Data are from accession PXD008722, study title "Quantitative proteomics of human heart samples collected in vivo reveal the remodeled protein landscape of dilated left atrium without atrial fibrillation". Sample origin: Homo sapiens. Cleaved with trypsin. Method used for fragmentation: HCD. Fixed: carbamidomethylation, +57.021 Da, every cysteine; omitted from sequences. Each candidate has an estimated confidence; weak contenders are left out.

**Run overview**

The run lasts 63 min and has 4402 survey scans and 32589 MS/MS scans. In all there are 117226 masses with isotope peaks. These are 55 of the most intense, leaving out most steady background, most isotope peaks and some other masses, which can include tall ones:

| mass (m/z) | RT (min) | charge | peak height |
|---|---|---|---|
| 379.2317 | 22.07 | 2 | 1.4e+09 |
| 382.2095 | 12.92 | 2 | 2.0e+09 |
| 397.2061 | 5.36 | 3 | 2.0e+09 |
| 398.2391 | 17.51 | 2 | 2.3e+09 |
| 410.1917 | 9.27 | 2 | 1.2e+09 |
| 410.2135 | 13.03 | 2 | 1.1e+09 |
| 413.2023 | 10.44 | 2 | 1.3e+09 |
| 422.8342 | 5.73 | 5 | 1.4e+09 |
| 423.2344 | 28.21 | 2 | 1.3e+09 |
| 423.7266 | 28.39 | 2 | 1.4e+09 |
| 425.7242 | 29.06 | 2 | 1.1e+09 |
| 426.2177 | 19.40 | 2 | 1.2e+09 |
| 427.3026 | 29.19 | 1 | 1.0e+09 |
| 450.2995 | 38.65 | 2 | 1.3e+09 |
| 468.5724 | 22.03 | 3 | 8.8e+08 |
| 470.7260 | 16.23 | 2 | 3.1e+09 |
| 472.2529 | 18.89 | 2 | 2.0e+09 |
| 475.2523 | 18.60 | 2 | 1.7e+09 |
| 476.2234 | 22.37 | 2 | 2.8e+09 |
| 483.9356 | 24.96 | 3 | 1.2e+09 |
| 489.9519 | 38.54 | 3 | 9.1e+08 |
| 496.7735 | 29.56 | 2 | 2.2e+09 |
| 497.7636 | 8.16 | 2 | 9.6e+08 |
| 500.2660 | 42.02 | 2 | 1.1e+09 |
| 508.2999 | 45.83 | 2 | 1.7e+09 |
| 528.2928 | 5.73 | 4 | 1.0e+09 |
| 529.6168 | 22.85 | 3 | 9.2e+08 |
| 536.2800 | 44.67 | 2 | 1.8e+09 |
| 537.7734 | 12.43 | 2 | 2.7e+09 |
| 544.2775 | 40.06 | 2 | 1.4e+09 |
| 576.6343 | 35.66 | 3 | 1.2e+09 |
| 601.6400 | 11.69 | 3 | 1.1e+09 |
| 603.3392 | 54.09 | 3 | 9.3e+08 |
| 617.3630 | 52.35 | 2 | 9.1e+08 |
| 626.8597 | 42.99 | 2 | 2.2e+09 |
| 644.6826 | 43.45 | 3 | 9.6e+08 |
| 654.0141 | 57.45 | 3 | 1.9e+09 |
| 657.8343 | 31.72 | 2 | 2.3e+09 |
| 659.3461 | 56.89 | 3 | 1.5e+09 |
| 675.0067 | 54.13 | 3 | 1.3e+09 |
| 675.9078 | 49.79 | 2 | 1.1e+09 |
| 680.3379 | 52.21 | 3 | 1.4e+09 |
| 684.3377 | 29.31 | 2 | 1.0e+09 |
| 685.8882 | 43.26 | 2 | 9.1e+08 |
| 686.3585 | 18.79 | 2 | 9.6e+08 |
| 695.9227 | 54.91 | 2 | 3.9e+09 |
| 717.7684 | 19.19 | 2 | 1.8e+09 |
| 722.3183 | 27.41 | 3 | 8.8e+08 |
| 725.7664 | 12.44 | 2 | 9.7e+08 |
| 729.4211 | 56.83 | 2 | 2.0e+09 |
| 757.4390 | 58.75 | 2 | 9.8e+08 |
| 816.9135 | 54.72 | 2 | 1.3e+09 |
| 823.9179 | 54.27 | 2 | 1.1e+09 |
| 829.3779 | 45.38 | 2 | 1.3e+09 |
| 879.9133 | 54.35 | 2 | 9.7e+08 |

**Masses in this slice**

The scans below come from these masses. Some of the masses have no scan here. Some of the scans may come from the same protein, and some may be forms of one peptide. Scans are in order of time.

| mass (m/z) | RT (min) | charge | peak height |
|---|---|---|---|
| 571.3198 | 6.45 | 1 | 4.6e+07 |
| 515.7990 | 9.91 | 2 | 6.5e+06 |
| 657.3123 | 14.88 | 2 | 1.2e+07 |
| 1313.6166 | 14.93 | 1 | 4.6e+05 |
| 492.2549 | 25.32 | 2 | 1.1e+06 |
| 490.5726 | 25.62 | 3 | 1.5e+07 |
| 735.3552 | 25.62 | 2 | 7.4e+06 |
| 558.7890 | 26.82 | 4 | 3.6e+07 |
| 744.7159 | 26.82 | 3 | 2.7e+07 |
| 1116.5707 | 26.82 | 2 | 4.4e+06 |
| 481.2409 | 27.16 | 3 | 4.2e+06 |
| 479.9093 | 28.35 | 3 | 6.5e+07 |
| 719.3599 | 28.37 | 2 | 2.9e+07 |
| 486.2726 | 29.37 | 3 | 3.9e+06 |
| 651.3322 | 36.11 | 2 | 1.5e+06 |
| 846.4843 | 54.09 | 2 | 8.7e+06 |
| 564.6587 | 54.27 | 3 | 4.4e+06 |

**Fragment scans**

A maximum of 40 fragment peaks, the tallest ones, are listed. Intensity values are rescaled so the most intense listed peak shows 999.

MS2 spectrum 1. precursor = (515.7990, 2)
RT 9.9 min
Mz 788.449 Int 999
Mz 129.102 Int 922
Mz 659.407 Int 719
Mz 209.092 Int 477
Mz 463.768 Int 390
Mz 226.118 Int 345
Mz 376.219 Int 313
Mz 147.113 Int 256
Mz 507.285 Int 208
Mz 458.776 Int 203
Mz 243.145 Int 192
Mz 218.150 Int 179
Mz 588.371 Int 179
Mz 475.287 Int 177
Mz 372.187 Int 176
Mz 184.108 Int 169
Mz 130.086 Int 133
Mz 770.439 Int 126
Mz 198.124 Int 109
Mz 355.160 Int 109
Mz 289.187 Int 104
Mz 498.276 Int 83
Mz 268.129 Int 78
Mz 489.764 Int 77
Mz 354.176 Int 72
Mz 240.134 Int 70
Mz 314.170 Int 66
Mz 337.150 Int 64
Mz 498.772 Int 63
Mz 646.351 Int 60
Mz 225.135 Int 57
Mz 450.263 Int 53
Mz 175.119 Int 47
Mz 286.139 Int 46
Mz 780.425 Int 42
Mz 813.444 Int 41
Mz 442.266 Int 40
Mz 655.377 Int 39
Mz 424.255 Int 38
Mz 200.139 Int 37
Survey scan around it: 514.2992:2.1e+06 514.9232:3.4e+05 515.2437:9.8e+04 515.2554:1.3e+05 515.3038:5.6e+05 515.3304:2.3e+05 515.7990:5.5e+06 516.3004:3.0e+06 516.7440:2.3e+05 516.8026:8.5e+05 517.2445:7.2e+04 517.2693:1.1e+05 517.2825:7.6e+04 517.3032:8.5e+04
Possible sequences: {"NKEALVSAAK": 0.99}
Source protein: Coiled-coil domain-containing protein 91 (CCDC91, Q7Z6B0)
Annotation:
y8 788.449
y1-H2O 129.102
y7 659.407
b2-NH3 226.118
y4 376.219
y1 147.113
precursor-NH3^2 507.285
y9^2 458.776
b2 243.145
y2 218.150
y6 588.371
y5 475.287
b3 372.187
y1-NH3 130.086
y8-H2O 770.439
b3-NH3 355.160
y3 289.187
b3-H2O 354.176
internal EAL 314.170
b2-H2O 225.135
y9-NH3^2 450.263
b8 813.444
internal KEAL 442.266
b6 655.377
y2-H2O 200.139

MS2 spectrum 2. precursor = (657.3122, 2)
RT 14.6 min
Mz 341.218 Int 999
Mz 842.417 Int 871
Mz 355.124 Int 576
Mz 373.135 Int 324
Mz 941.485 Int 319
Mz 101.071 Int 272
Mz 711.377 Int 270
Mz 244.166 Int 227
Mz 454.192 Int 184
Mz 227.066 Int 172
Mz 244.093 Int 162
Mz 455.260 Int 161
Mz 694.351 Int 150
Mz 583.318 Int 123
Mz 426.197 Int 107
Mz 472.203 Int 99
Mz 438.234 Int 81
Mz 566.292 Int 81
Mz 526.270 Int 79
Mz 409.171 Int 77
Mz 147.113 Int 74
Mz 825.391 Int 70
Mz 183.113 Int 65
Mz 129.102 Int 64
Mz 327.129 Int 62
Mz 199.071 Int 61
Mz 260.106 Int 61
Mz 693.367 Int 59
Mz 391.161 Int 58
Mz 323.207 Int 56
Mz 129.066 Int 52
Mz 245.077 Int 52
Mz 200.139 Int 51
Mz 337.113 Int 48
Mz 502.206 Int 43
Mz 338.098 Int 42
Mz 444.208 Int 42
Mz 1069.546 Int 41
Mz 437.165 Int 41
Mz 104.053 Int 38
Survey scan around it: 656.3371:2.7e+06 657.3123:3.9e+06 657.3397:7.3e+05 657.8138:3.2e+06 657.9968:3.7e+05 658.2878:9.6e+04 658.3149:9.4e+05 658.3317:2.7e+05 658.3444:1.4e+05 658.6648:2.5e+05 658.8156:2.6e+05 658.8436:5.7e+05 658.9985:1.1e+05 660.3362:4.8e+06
Possible sequences: {"EDQVMQQNPPK": 0.99}
Source protein: Myosin-7 (MYH7, P12883)
Annotation:
y3 341.218
y7 842.417
b3-H2O 355.124
b3 373.135
y8 941.485
Imm-Q 101.071
y6 711.377
y2 244.166
b4-H2O 454.192
b2-H2O 227.066
internal DQ 244.093
y4 455.260
y6-NH3 694.351
y5 583.318
b4 472.203
y4-NH3 438.234
y5-NH3 566.292
y1 147.113
y7-NH3 825.391
y1-H2O 129.102
internal MQ 260.106
y3-H2O 323.207
b2 245.077
internal MQQN 502.206
a4 444.208
y9 1069.546
Imm-M 104.053

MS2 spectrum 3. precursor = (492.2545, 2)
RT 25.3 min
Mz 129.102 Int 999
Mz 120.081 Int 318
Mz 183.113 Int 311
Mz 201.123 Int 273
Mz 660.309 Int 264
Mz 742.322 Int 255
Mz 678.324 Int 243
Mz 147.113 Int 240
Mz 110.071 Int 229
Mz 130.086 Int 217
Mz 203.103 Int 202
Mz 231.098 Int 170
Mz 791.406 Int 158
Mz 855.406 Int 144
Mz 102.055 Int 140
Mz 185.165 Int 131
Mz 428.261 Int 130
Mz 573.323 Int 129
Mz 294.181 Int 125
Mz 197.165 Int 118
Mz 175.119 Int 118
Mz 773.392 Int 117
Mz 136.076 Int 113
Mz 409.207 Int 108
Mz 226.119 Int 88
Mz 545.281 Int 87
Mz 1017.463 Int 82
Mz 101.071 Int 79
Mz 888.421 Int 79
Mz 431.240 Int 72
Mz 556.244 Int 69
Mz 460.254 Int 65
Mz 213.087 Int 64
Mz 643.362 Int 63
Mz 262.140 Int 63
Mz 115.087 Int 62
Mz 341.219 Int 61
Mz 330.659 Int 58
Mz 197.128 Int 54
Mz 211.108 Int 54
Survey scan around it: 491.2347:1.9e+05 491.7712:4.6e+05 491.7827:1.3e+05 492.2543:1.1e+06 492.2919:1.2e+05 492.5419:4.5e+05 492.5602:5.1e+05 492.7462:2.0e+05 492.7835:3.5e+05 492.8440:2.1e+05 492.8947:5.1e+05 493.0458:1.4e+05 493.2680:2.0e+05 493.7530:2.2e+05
Possible sequences: {"KIWM[+15.9949]FDK": 0.99}
Source protein: NAD-dependent malic enzyme, mitochondrial (ME2, P23368)
Annotation:
y1-H2O 129.102
Imm-F 120.081
y5 742.322
y5-CH4SO 678.324
y1 147.113
y1-NH3 130.086
y6-CH4SO 791.406
y6 855.406
b3 428.261
b6-CH4SO 773.392
y3 409.207
y4 556.244
precursor-CH4SO^2 460.254
y2 262.140

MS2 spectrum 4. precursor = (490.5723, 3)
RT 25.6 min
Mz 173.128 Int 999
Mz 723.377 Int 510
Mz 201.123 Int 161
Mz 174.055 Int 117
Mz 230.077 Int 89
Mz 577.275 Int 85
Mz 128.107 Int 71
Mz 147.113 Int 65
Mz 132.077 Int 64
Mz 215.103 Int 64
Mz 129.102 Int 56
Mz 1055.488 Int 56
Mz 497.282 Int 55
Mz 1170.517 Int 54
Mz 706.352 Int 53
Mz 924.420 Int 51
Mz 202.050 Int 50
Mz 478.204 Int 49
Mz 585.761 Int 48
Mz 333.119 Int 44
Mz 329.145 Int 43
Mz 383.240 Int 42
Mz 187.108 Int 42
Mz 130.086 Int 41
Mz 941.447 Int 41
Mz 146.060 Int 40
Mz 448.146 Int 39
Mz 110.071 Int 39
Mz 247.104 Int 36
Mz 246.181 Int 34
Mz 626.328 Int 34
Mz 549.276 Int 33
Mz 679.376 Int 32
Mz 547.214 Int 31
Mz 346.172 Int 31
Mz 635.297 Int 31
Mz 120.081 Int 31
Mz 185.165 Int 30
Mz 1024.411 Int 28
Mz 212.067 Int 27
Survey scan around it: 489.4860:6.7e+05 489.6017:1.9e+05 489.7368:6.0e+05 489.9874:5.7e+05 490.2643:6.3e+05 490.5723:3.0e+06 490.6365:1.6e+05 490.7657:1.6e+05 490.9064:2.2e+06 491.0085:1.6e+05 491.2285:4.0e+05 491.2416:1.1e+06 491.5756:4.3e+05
Possible sequences: {"SIVDNW[+31.9898]PENHVK": 0.90}
Source protein: NAD-dependent malic enzyme, mitochondrial (ME2, P23368)
Annotation:
a2 173.128
y6 723.377
b2 201.123
internal DN 230.077
internal PENHV 577.275
y1 147.113
internal VD 215.103
y1-H2O 129.102
y8 1055.488
y4 497.282
y9 1170.517
y6-NH3 706.352
y7-NH3 924.420
internal PENH 478.204
y9^2 585.761
internal NW[+31.9898] 333.119
internal VDN 329.145
y3 383.240
internal VD-CO 187.108
y1-NH3 130.086
y7 941.447
internal DNW[+31.9898] 448.146
Imm-H 110.071
y2 246.181
y5 626.328
internal VDNW[+31.9898] 547.214
y10^2 635.297

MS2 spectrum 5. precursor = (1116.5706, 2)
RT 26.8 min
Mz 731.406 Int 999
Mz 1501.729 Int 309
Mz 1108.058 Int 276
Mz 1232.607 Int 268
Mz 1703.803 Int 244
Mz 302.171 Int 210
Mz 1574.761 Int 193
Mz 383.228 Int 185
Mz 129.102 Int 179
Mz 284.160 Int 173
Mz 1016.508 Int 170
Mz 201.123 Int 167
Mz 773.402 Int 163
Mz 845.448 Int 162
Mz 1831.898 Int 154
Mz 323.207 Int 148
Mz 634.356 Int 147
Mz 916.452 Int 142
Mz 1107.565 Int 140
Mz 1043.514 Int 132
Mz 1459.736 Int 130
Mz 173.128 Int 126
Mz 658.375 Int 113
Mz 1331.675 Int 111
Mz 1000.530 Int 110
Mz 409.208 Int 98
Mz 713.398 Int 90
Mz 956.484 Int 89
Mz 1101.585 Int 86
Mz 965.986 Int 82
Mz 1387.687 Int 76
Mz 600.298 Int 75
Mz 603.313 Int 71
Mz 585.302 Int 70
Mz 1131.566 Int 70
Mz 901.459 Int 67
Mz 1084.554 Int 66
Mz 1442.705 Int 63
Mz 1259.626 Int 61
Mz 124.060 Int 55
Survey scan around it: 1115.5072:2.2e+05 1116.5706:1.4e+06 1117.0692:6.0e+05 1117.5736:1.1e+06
Possible sequences: {"TVTVKEDQVMQQNPPKFDK": 0.99}
Source protein: Myosin-7 (MYH7, P12883)
Annotation:
y6 731.406
b13 1501.729
precursor-NH3^2 1108.058
y10 1232.607
y14 1703.803
b3 302.171
y13 1574.761
b4-H2O 383.228
y1-H2O 129.102
b3-H2O 284.160
y17^2 1016.508
b2 201.123
b7 773.402
y7 845.448
y15 1831.898
internal PPK 323.207
y5 634.356
y15^2 916.452
precursor-H2O^2 1107.565
b18^2 1043.514
y12 1459.736
a2 173.128
b6 658.375
y11 1331.675
b9 1000.530
y3 409.208
y6-H2O 713.398
y8-NH3 956.484
y16^2 965.986
b12 1387.687
internal PPKFD 585.302
b10 1131.566
b8 901.459
y12-NH3 1442.705
b11 1259.626

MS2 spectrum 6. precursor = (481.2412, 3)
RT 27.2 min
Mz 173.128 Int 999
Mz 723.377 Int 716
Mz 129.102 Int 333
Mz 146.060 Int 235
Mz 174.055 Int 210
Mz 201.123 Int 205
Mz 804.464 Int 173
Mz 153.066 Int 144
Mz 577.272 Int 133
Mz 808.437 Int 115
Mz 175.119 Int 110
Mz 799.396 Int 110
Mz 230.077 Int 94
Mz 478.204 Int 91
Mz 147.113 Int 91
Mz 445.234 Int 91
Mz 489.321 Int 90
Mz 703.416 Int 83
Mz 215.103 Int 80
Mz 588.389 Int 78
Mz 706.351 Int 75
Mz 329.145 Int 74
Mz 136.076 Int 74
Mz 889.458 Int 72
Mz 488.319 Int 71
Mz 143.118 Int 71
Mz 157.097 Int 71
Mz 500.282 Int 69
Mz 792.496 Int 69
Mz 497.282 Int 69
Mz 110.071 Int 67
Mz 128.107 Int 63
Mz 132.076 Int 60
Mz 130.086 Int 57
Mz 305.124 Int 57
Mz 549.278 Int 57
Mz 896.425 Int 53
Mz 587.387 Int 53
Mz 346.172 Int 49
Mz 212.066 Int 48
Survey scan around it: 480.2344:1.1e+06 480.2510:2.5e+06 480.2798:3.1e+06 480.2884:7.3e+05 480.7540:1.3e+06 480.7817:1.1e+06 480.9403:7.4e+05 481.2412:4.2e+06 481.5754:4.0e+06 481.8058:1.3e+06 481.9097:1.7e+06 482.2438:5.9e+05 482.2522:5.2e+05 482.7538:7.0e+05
Possible sequences: {"SIVDNW[+3.9949]PENHVK": 0.40}
Source protein: NAD-dependent malic enzyme, mitochondrial (ME2, P23368), if the peptide is right
Annotation:
a2 173.128
y6 723.377
y1-H2O 129.102
b2 201.123
internal PENHV 577.272
internal DN 230.077
internal PENH 478.204
y1 147.113
internal VD 215.103
y6-NH3 706.351
internal VDN 329.145
y4 497.282
Imm-H 110.071
y1-NH3 130.086
internal NW[+3.9949] 305.124
y7-NH3 896.425

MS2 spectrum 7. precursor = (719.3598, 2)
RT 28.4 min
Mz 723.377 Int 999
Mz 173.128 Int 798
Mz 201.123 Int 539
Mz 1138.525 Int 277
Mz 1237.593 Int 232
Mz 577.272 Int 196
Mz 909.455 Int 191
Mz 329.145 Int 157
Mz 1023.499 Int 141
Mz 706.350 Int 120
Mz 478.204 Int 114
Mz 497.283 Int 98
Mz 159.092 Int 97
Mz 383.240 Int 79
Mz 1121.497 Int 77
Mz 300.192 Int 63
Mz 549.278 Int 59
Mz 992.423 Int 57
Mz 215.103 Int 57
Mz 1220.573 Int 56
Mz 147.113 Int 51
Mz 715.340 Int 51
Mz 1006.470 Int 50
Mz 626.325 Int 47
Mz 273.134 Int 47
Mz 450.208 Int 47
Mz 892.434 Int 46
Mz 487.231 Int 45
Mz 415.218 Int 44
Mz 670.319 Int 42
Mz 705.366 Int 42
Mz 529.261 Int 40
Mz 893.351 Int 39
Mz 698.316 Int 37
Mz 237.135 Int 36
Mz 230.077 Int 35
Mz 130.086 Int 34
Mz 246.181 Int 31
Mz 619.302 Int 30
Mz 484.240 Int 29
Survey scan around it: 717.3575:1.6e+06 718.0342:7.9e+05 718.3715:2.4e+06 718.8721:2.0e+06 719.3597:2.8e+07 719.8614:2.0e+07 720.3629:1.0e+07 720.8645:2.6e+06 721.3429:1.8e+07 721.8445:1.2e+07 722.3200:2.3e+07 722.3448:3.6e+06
Compared with scan 4, the neutral mass is about 31.99 Da lighter. Recurring here: that scan's b2, y1, y2, y3, y4, y5 and y6. Shifted by that mass, divided by the ion's charge: scan 4's y7 to 909.455, y8 to 1023.499, y9 to 1138.525, y10^2 to 619.302.
Possible sequences: {"SIVDNWPENHVK": 0.99}
Source protein: NAD-dependent malic enzyme, mitochondrial (ME2, P23368)
Annotation:
y6 723.377
a2 173.128
b2 201.123
y9 1138.525
y10 1237.593
internal PENHV 577.272
y7 909.455
internal VDN 329.145
y8 1023.499
y6-NH3 706.350
internal PENH 478.204
y4 497.283
Imm-W 159.092
y3 383.240
y9-NH3 1121.497
b3 300.192
internal VD 215.103
y10-NH3 1220.573
y1 147.113
b6 715.340
y8-NH3 1006.470
y5 626.325
y7-NH3 892.434
b4 415.218
y6-H2O 705.366
b5 529.261
b6-NH3 698.316
internal HV 237.135
internal DN 230.077
y1-NH3 130.086
y2 246.181
y10^2 619.302

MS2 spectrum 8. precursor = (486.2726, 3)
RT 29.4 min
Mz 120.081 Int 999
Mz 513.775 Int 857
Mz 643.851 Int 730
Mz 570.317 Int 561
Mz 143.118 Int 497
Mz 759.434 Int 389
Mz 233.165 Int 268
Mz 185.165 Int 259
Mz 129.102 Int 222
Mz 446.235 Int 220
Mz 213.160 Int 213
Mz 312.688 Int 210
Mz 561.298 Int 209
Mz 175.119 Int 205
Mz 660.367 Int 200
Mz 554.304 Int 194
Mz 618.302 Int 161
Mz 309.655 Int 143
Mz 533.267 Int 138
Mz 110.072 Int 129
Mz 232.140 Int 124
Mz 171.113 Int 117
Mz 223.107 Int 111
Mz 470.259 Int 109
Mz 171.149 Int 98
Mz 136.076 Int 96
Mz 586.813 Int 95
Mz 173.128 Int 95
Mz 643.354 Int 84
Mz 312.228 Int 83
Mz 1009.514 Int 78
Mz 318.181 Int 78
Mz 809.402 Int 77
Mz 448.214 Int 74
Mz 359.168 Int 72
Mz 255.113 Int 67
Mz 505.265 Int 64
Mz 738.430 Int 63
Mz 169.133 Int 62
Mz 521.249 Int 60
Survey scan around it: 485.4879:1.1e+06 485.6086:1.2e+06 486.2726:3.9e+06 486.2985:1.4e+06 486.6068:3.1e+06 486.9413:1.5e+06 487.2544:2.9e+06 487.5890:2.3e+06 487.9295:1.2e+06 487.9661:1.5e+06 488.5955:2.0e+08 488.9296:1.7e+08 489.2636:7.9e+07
Possible sequences: {"GLFISISDRGHVR": 0.99}
Source protein: NAD-dependent malic enzyme, mitochondrial (ME2, P23368)
Annotation:
Imm-F 120.081
y9^2 513.775
y11^2 643.851
y10^2 570.317
a2 143.118
y5^2 312.688
y1 175.119
Imm-H 110.072
b2 171.113
y8^2 470.259
y9-NH3 1009.514
b3 318.181
y7-NH3 809.402
internal SDR 359.168
y9-NH3^2 505.265

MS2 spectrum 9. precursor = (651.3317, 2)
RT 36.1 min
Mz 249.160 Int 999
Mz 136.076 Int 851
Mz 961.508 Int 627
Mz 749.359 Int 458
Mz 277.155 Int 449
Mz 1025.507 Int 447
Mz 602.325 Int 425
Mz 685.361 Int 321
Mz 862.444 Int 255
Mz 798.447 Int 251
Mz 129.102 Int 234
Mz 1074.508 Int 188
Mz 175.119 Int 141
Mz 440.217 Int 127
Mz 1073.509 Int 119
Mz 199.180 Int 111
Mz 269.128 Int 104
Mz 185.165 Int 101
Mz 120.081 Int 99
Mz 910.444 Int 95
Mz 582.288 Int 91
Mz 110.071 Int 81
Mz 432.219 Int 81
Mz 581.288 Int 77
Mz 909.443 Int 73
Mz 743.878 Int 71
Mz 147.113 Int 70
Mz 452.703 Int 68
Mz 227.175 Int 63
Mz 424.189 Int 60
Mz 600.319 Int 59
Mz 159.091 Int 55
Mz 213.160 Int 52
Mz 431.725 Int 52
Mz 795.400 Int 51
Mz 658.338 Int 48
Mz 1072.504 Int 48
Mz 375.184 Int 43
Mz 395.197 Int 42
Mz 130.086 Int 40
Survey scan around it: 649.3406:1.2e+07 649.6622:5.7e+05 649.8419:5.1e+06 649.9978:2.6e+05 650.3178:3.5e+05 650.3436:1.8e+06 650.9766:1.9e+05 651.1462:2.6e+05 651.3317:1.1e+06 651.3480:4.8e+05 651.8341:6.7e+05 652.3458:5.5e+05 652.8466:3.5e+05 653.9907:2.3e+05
Possible sequences: {"YIYIM[+15.9949]GIQER": 0.99}
Source protein: NAD-dependent malic enzyme, mitochondrial (ME2, P23368)
Annotation:
a2 249.160
Imm-Y 136.076
y8-CH4SO 961.508
y6 749.359
b2 277.155
y8 1025.507
y5 602.325
y6-CH4SO 685.361
y7 862.444
y7-CH4SO 798.447
y1 175.119
b3 440.217
y3 432.219
internal YIM[+15.9949] 424.189
y7^2 431.725
y6^2 375.184

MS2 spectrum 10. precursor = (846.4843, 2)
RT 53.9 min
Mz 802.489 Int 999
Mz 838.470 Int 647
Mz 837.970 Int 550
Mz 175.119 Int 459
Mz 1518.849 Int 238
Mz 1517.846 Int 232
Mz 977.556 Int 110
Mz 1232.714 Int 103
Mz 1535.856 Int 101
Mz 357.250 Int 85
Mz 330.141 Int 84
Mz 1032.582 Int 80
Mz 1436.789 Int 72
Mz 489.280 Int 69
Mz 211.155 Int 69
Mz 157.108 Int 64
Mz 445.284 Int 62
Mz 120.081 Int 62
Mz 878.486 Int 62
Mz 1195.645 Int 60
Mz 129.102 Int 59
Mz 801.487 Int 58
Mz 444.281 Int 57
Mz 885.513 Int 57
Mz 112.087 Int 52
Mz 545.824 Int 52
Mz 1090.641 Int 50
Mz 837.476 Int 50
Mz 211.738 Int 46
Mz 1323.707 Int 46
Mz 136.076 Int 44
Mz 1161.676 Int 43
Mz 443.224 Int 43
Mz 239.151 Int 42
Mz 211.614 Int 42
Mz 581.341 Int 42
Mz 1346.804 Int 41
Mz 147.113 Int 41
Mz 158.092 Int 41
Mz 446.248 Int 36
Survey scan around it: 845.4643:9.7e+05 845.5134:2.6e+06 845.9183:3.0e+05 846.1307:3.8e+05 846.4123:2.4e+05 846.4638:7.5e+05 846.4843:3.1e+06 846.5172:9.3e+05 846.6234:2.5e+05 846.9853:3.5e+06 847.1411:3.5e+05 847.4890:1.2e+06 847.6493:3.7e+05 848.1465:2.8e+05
Possible sequences: {"RVIQYFAVIAAIGDR": 0.99}
Source protein: Myosin-7 (MYH7, P12883)
Annotation:
precursor-NH3^2 iso1 838.470
precursor-NH3^2 837.970
y1 175.119
b14 iso1 1518.849
b14 1517.846
b8 977.556
b11 1232.714
y14 1535.856
y3-NH3 330.141
y10 1032.582
y13 1436.789
b8^2 489.280
y1-H2O 157.108
Imm-F 120.081
b7 878.486
y11 1195.645
y9 885.513
Imm-R-NH3 112.087
b9^2 545.824
b9 1090.641
precursor-H2O^2 837.476
y12 1323.707
Imm-Y 136.076
b10 1161.676
y4-NH3 443.224
b2-NH3 239.151
b10^2 581.341
y1-NH3 158.092

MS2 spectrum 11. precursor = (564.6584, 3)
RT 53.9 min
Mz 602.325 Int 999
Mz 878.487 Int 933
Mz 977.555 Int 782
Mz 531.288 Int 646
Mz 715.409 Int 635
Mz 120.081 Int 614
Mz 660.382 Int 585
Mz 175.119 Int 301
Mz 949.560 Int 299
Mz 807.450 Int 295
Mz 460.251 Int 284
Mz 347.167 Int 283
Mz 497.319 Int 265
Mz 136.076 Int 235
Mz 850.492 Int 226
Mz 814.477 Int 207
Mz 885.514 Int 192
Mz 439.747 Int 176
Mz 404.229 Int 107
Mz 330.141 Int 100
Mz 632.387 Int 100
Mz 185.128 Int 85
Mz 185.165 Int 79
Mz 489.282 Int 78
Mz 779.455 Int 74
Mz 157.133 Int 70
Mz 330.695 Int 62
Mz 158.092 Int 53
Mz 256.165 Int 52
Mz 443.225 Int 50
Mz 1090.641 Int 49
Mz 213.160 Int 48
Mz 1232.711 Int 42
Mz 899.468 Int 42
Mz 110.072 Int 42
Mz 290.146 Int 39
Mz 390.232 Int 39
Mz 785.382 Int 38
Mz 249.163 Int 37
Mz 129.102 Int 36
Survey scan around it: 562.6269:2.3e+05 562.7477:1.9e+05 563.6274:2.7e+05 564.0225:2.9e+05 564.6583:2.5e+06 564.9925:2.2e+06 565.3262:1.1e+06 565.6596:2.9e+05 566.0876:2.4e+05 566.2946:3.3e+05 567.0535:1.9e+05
Same neutral mass as scan 10, at another charge and at about the same time. Recurring here: that scan's b7, b8, b8^2, b9, b11, y1 and y9.
Possible sequences: {"RVIQYFAVIAAIGDR": 0.99}
Source protein: Myosin-7 (MYH7, P12883)
Annotation:
y6 602.325
b7 878.487
b8 977.555
y5 531.288
y7 715.409
b2-NH3^2 120.081
b5 660.382
y1 175.119
a8 949.560
b6 807.450
y4 460.251
y3 347.167
b4 497.319
Imm-Y 136.076
a7 850.492
y8 814.477
y9 885.514
b7^2 439.747
b6^2 404.229
y3-NH3 330.141
a5 632.387
internal IA 185.128
internal VI-CO 185.165
b8^2 489.282
a6 779.455
internal IA-CO 157.133
b5^2 330.695
y1-NH3 158.092
internal IAA 256.165
y4-NH3 443.225
b9 1090.641
internal VI 213.160
b11 1232.711
y2 290.146
b4^2 249.163

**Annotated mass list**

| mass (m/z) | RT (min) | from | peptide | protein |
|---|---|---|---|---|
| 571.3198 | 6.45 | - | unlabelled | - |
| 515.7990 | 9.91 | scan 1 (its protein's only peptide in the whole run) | NKEALVSAAK | CCDC91 (rests on one peptide) |
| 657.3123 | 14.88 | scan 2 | EDQVMQQNPPK | MYH7 |
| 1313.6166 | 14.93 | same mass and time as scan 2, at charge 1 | EDQVMQQNPPK | MYH7 |
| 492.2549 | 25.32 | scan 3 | KIWM[+15.9949]FDK | ME2 |
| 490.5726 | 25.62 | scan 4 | SIVDNW[+31.9898]PENHVK | ME2 |
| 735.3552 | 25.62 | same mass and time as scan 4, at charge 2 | SIVDNW[+31.9898]PENHVK | ME2 |
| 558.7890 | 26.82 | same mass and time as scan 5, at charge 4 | TVTVKEDQVMQQNPPKFDK | MYH7 |
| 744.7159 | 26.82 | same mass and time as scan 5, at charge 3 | TVTVKEDQVMQQNPPKFDK | MYH7 |
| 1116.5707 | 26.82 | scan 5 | TVTVKEDQVMQQNPPKFDK | MYH7 |
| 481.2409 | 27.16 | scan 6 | SIVDNW[+3.9949]PENHVK (only a guess) | ME2, if the peptide is right |
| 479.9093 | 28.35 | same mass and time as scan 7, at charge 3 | SIVDNWPENHVK | ME2 |
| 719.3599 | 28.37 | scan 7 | SIVDNWPENHVK | ME2 |
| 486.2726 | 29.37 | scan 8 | GLFISISDRGHVR | ME2 |
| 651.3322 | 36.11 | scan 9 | YIYIM[+15.9949]GIQER | ME2 |
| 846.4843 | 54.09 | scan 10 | RVIQYFAVIAAIGDR | MYH7 |
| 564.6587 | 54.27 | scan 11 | RVIQYFAVIAAIGDR | MYH7 |

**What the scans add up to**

- Scans 2, 5, 10 and 11: 3 peptides of Myosin-7 (MYH7, P12883). These scans cover residues 68-86 and 190-204 of its 1935 residues.
- Scans 3, 4, 7, 8 and 9: 4 peptides of NAD-dependent malic enzyme, mitochondrial (ME2, P23368). These scans cover residues 82-91, 132-156 and 340-346 of its 584 residues. Scan 6 may belong here too.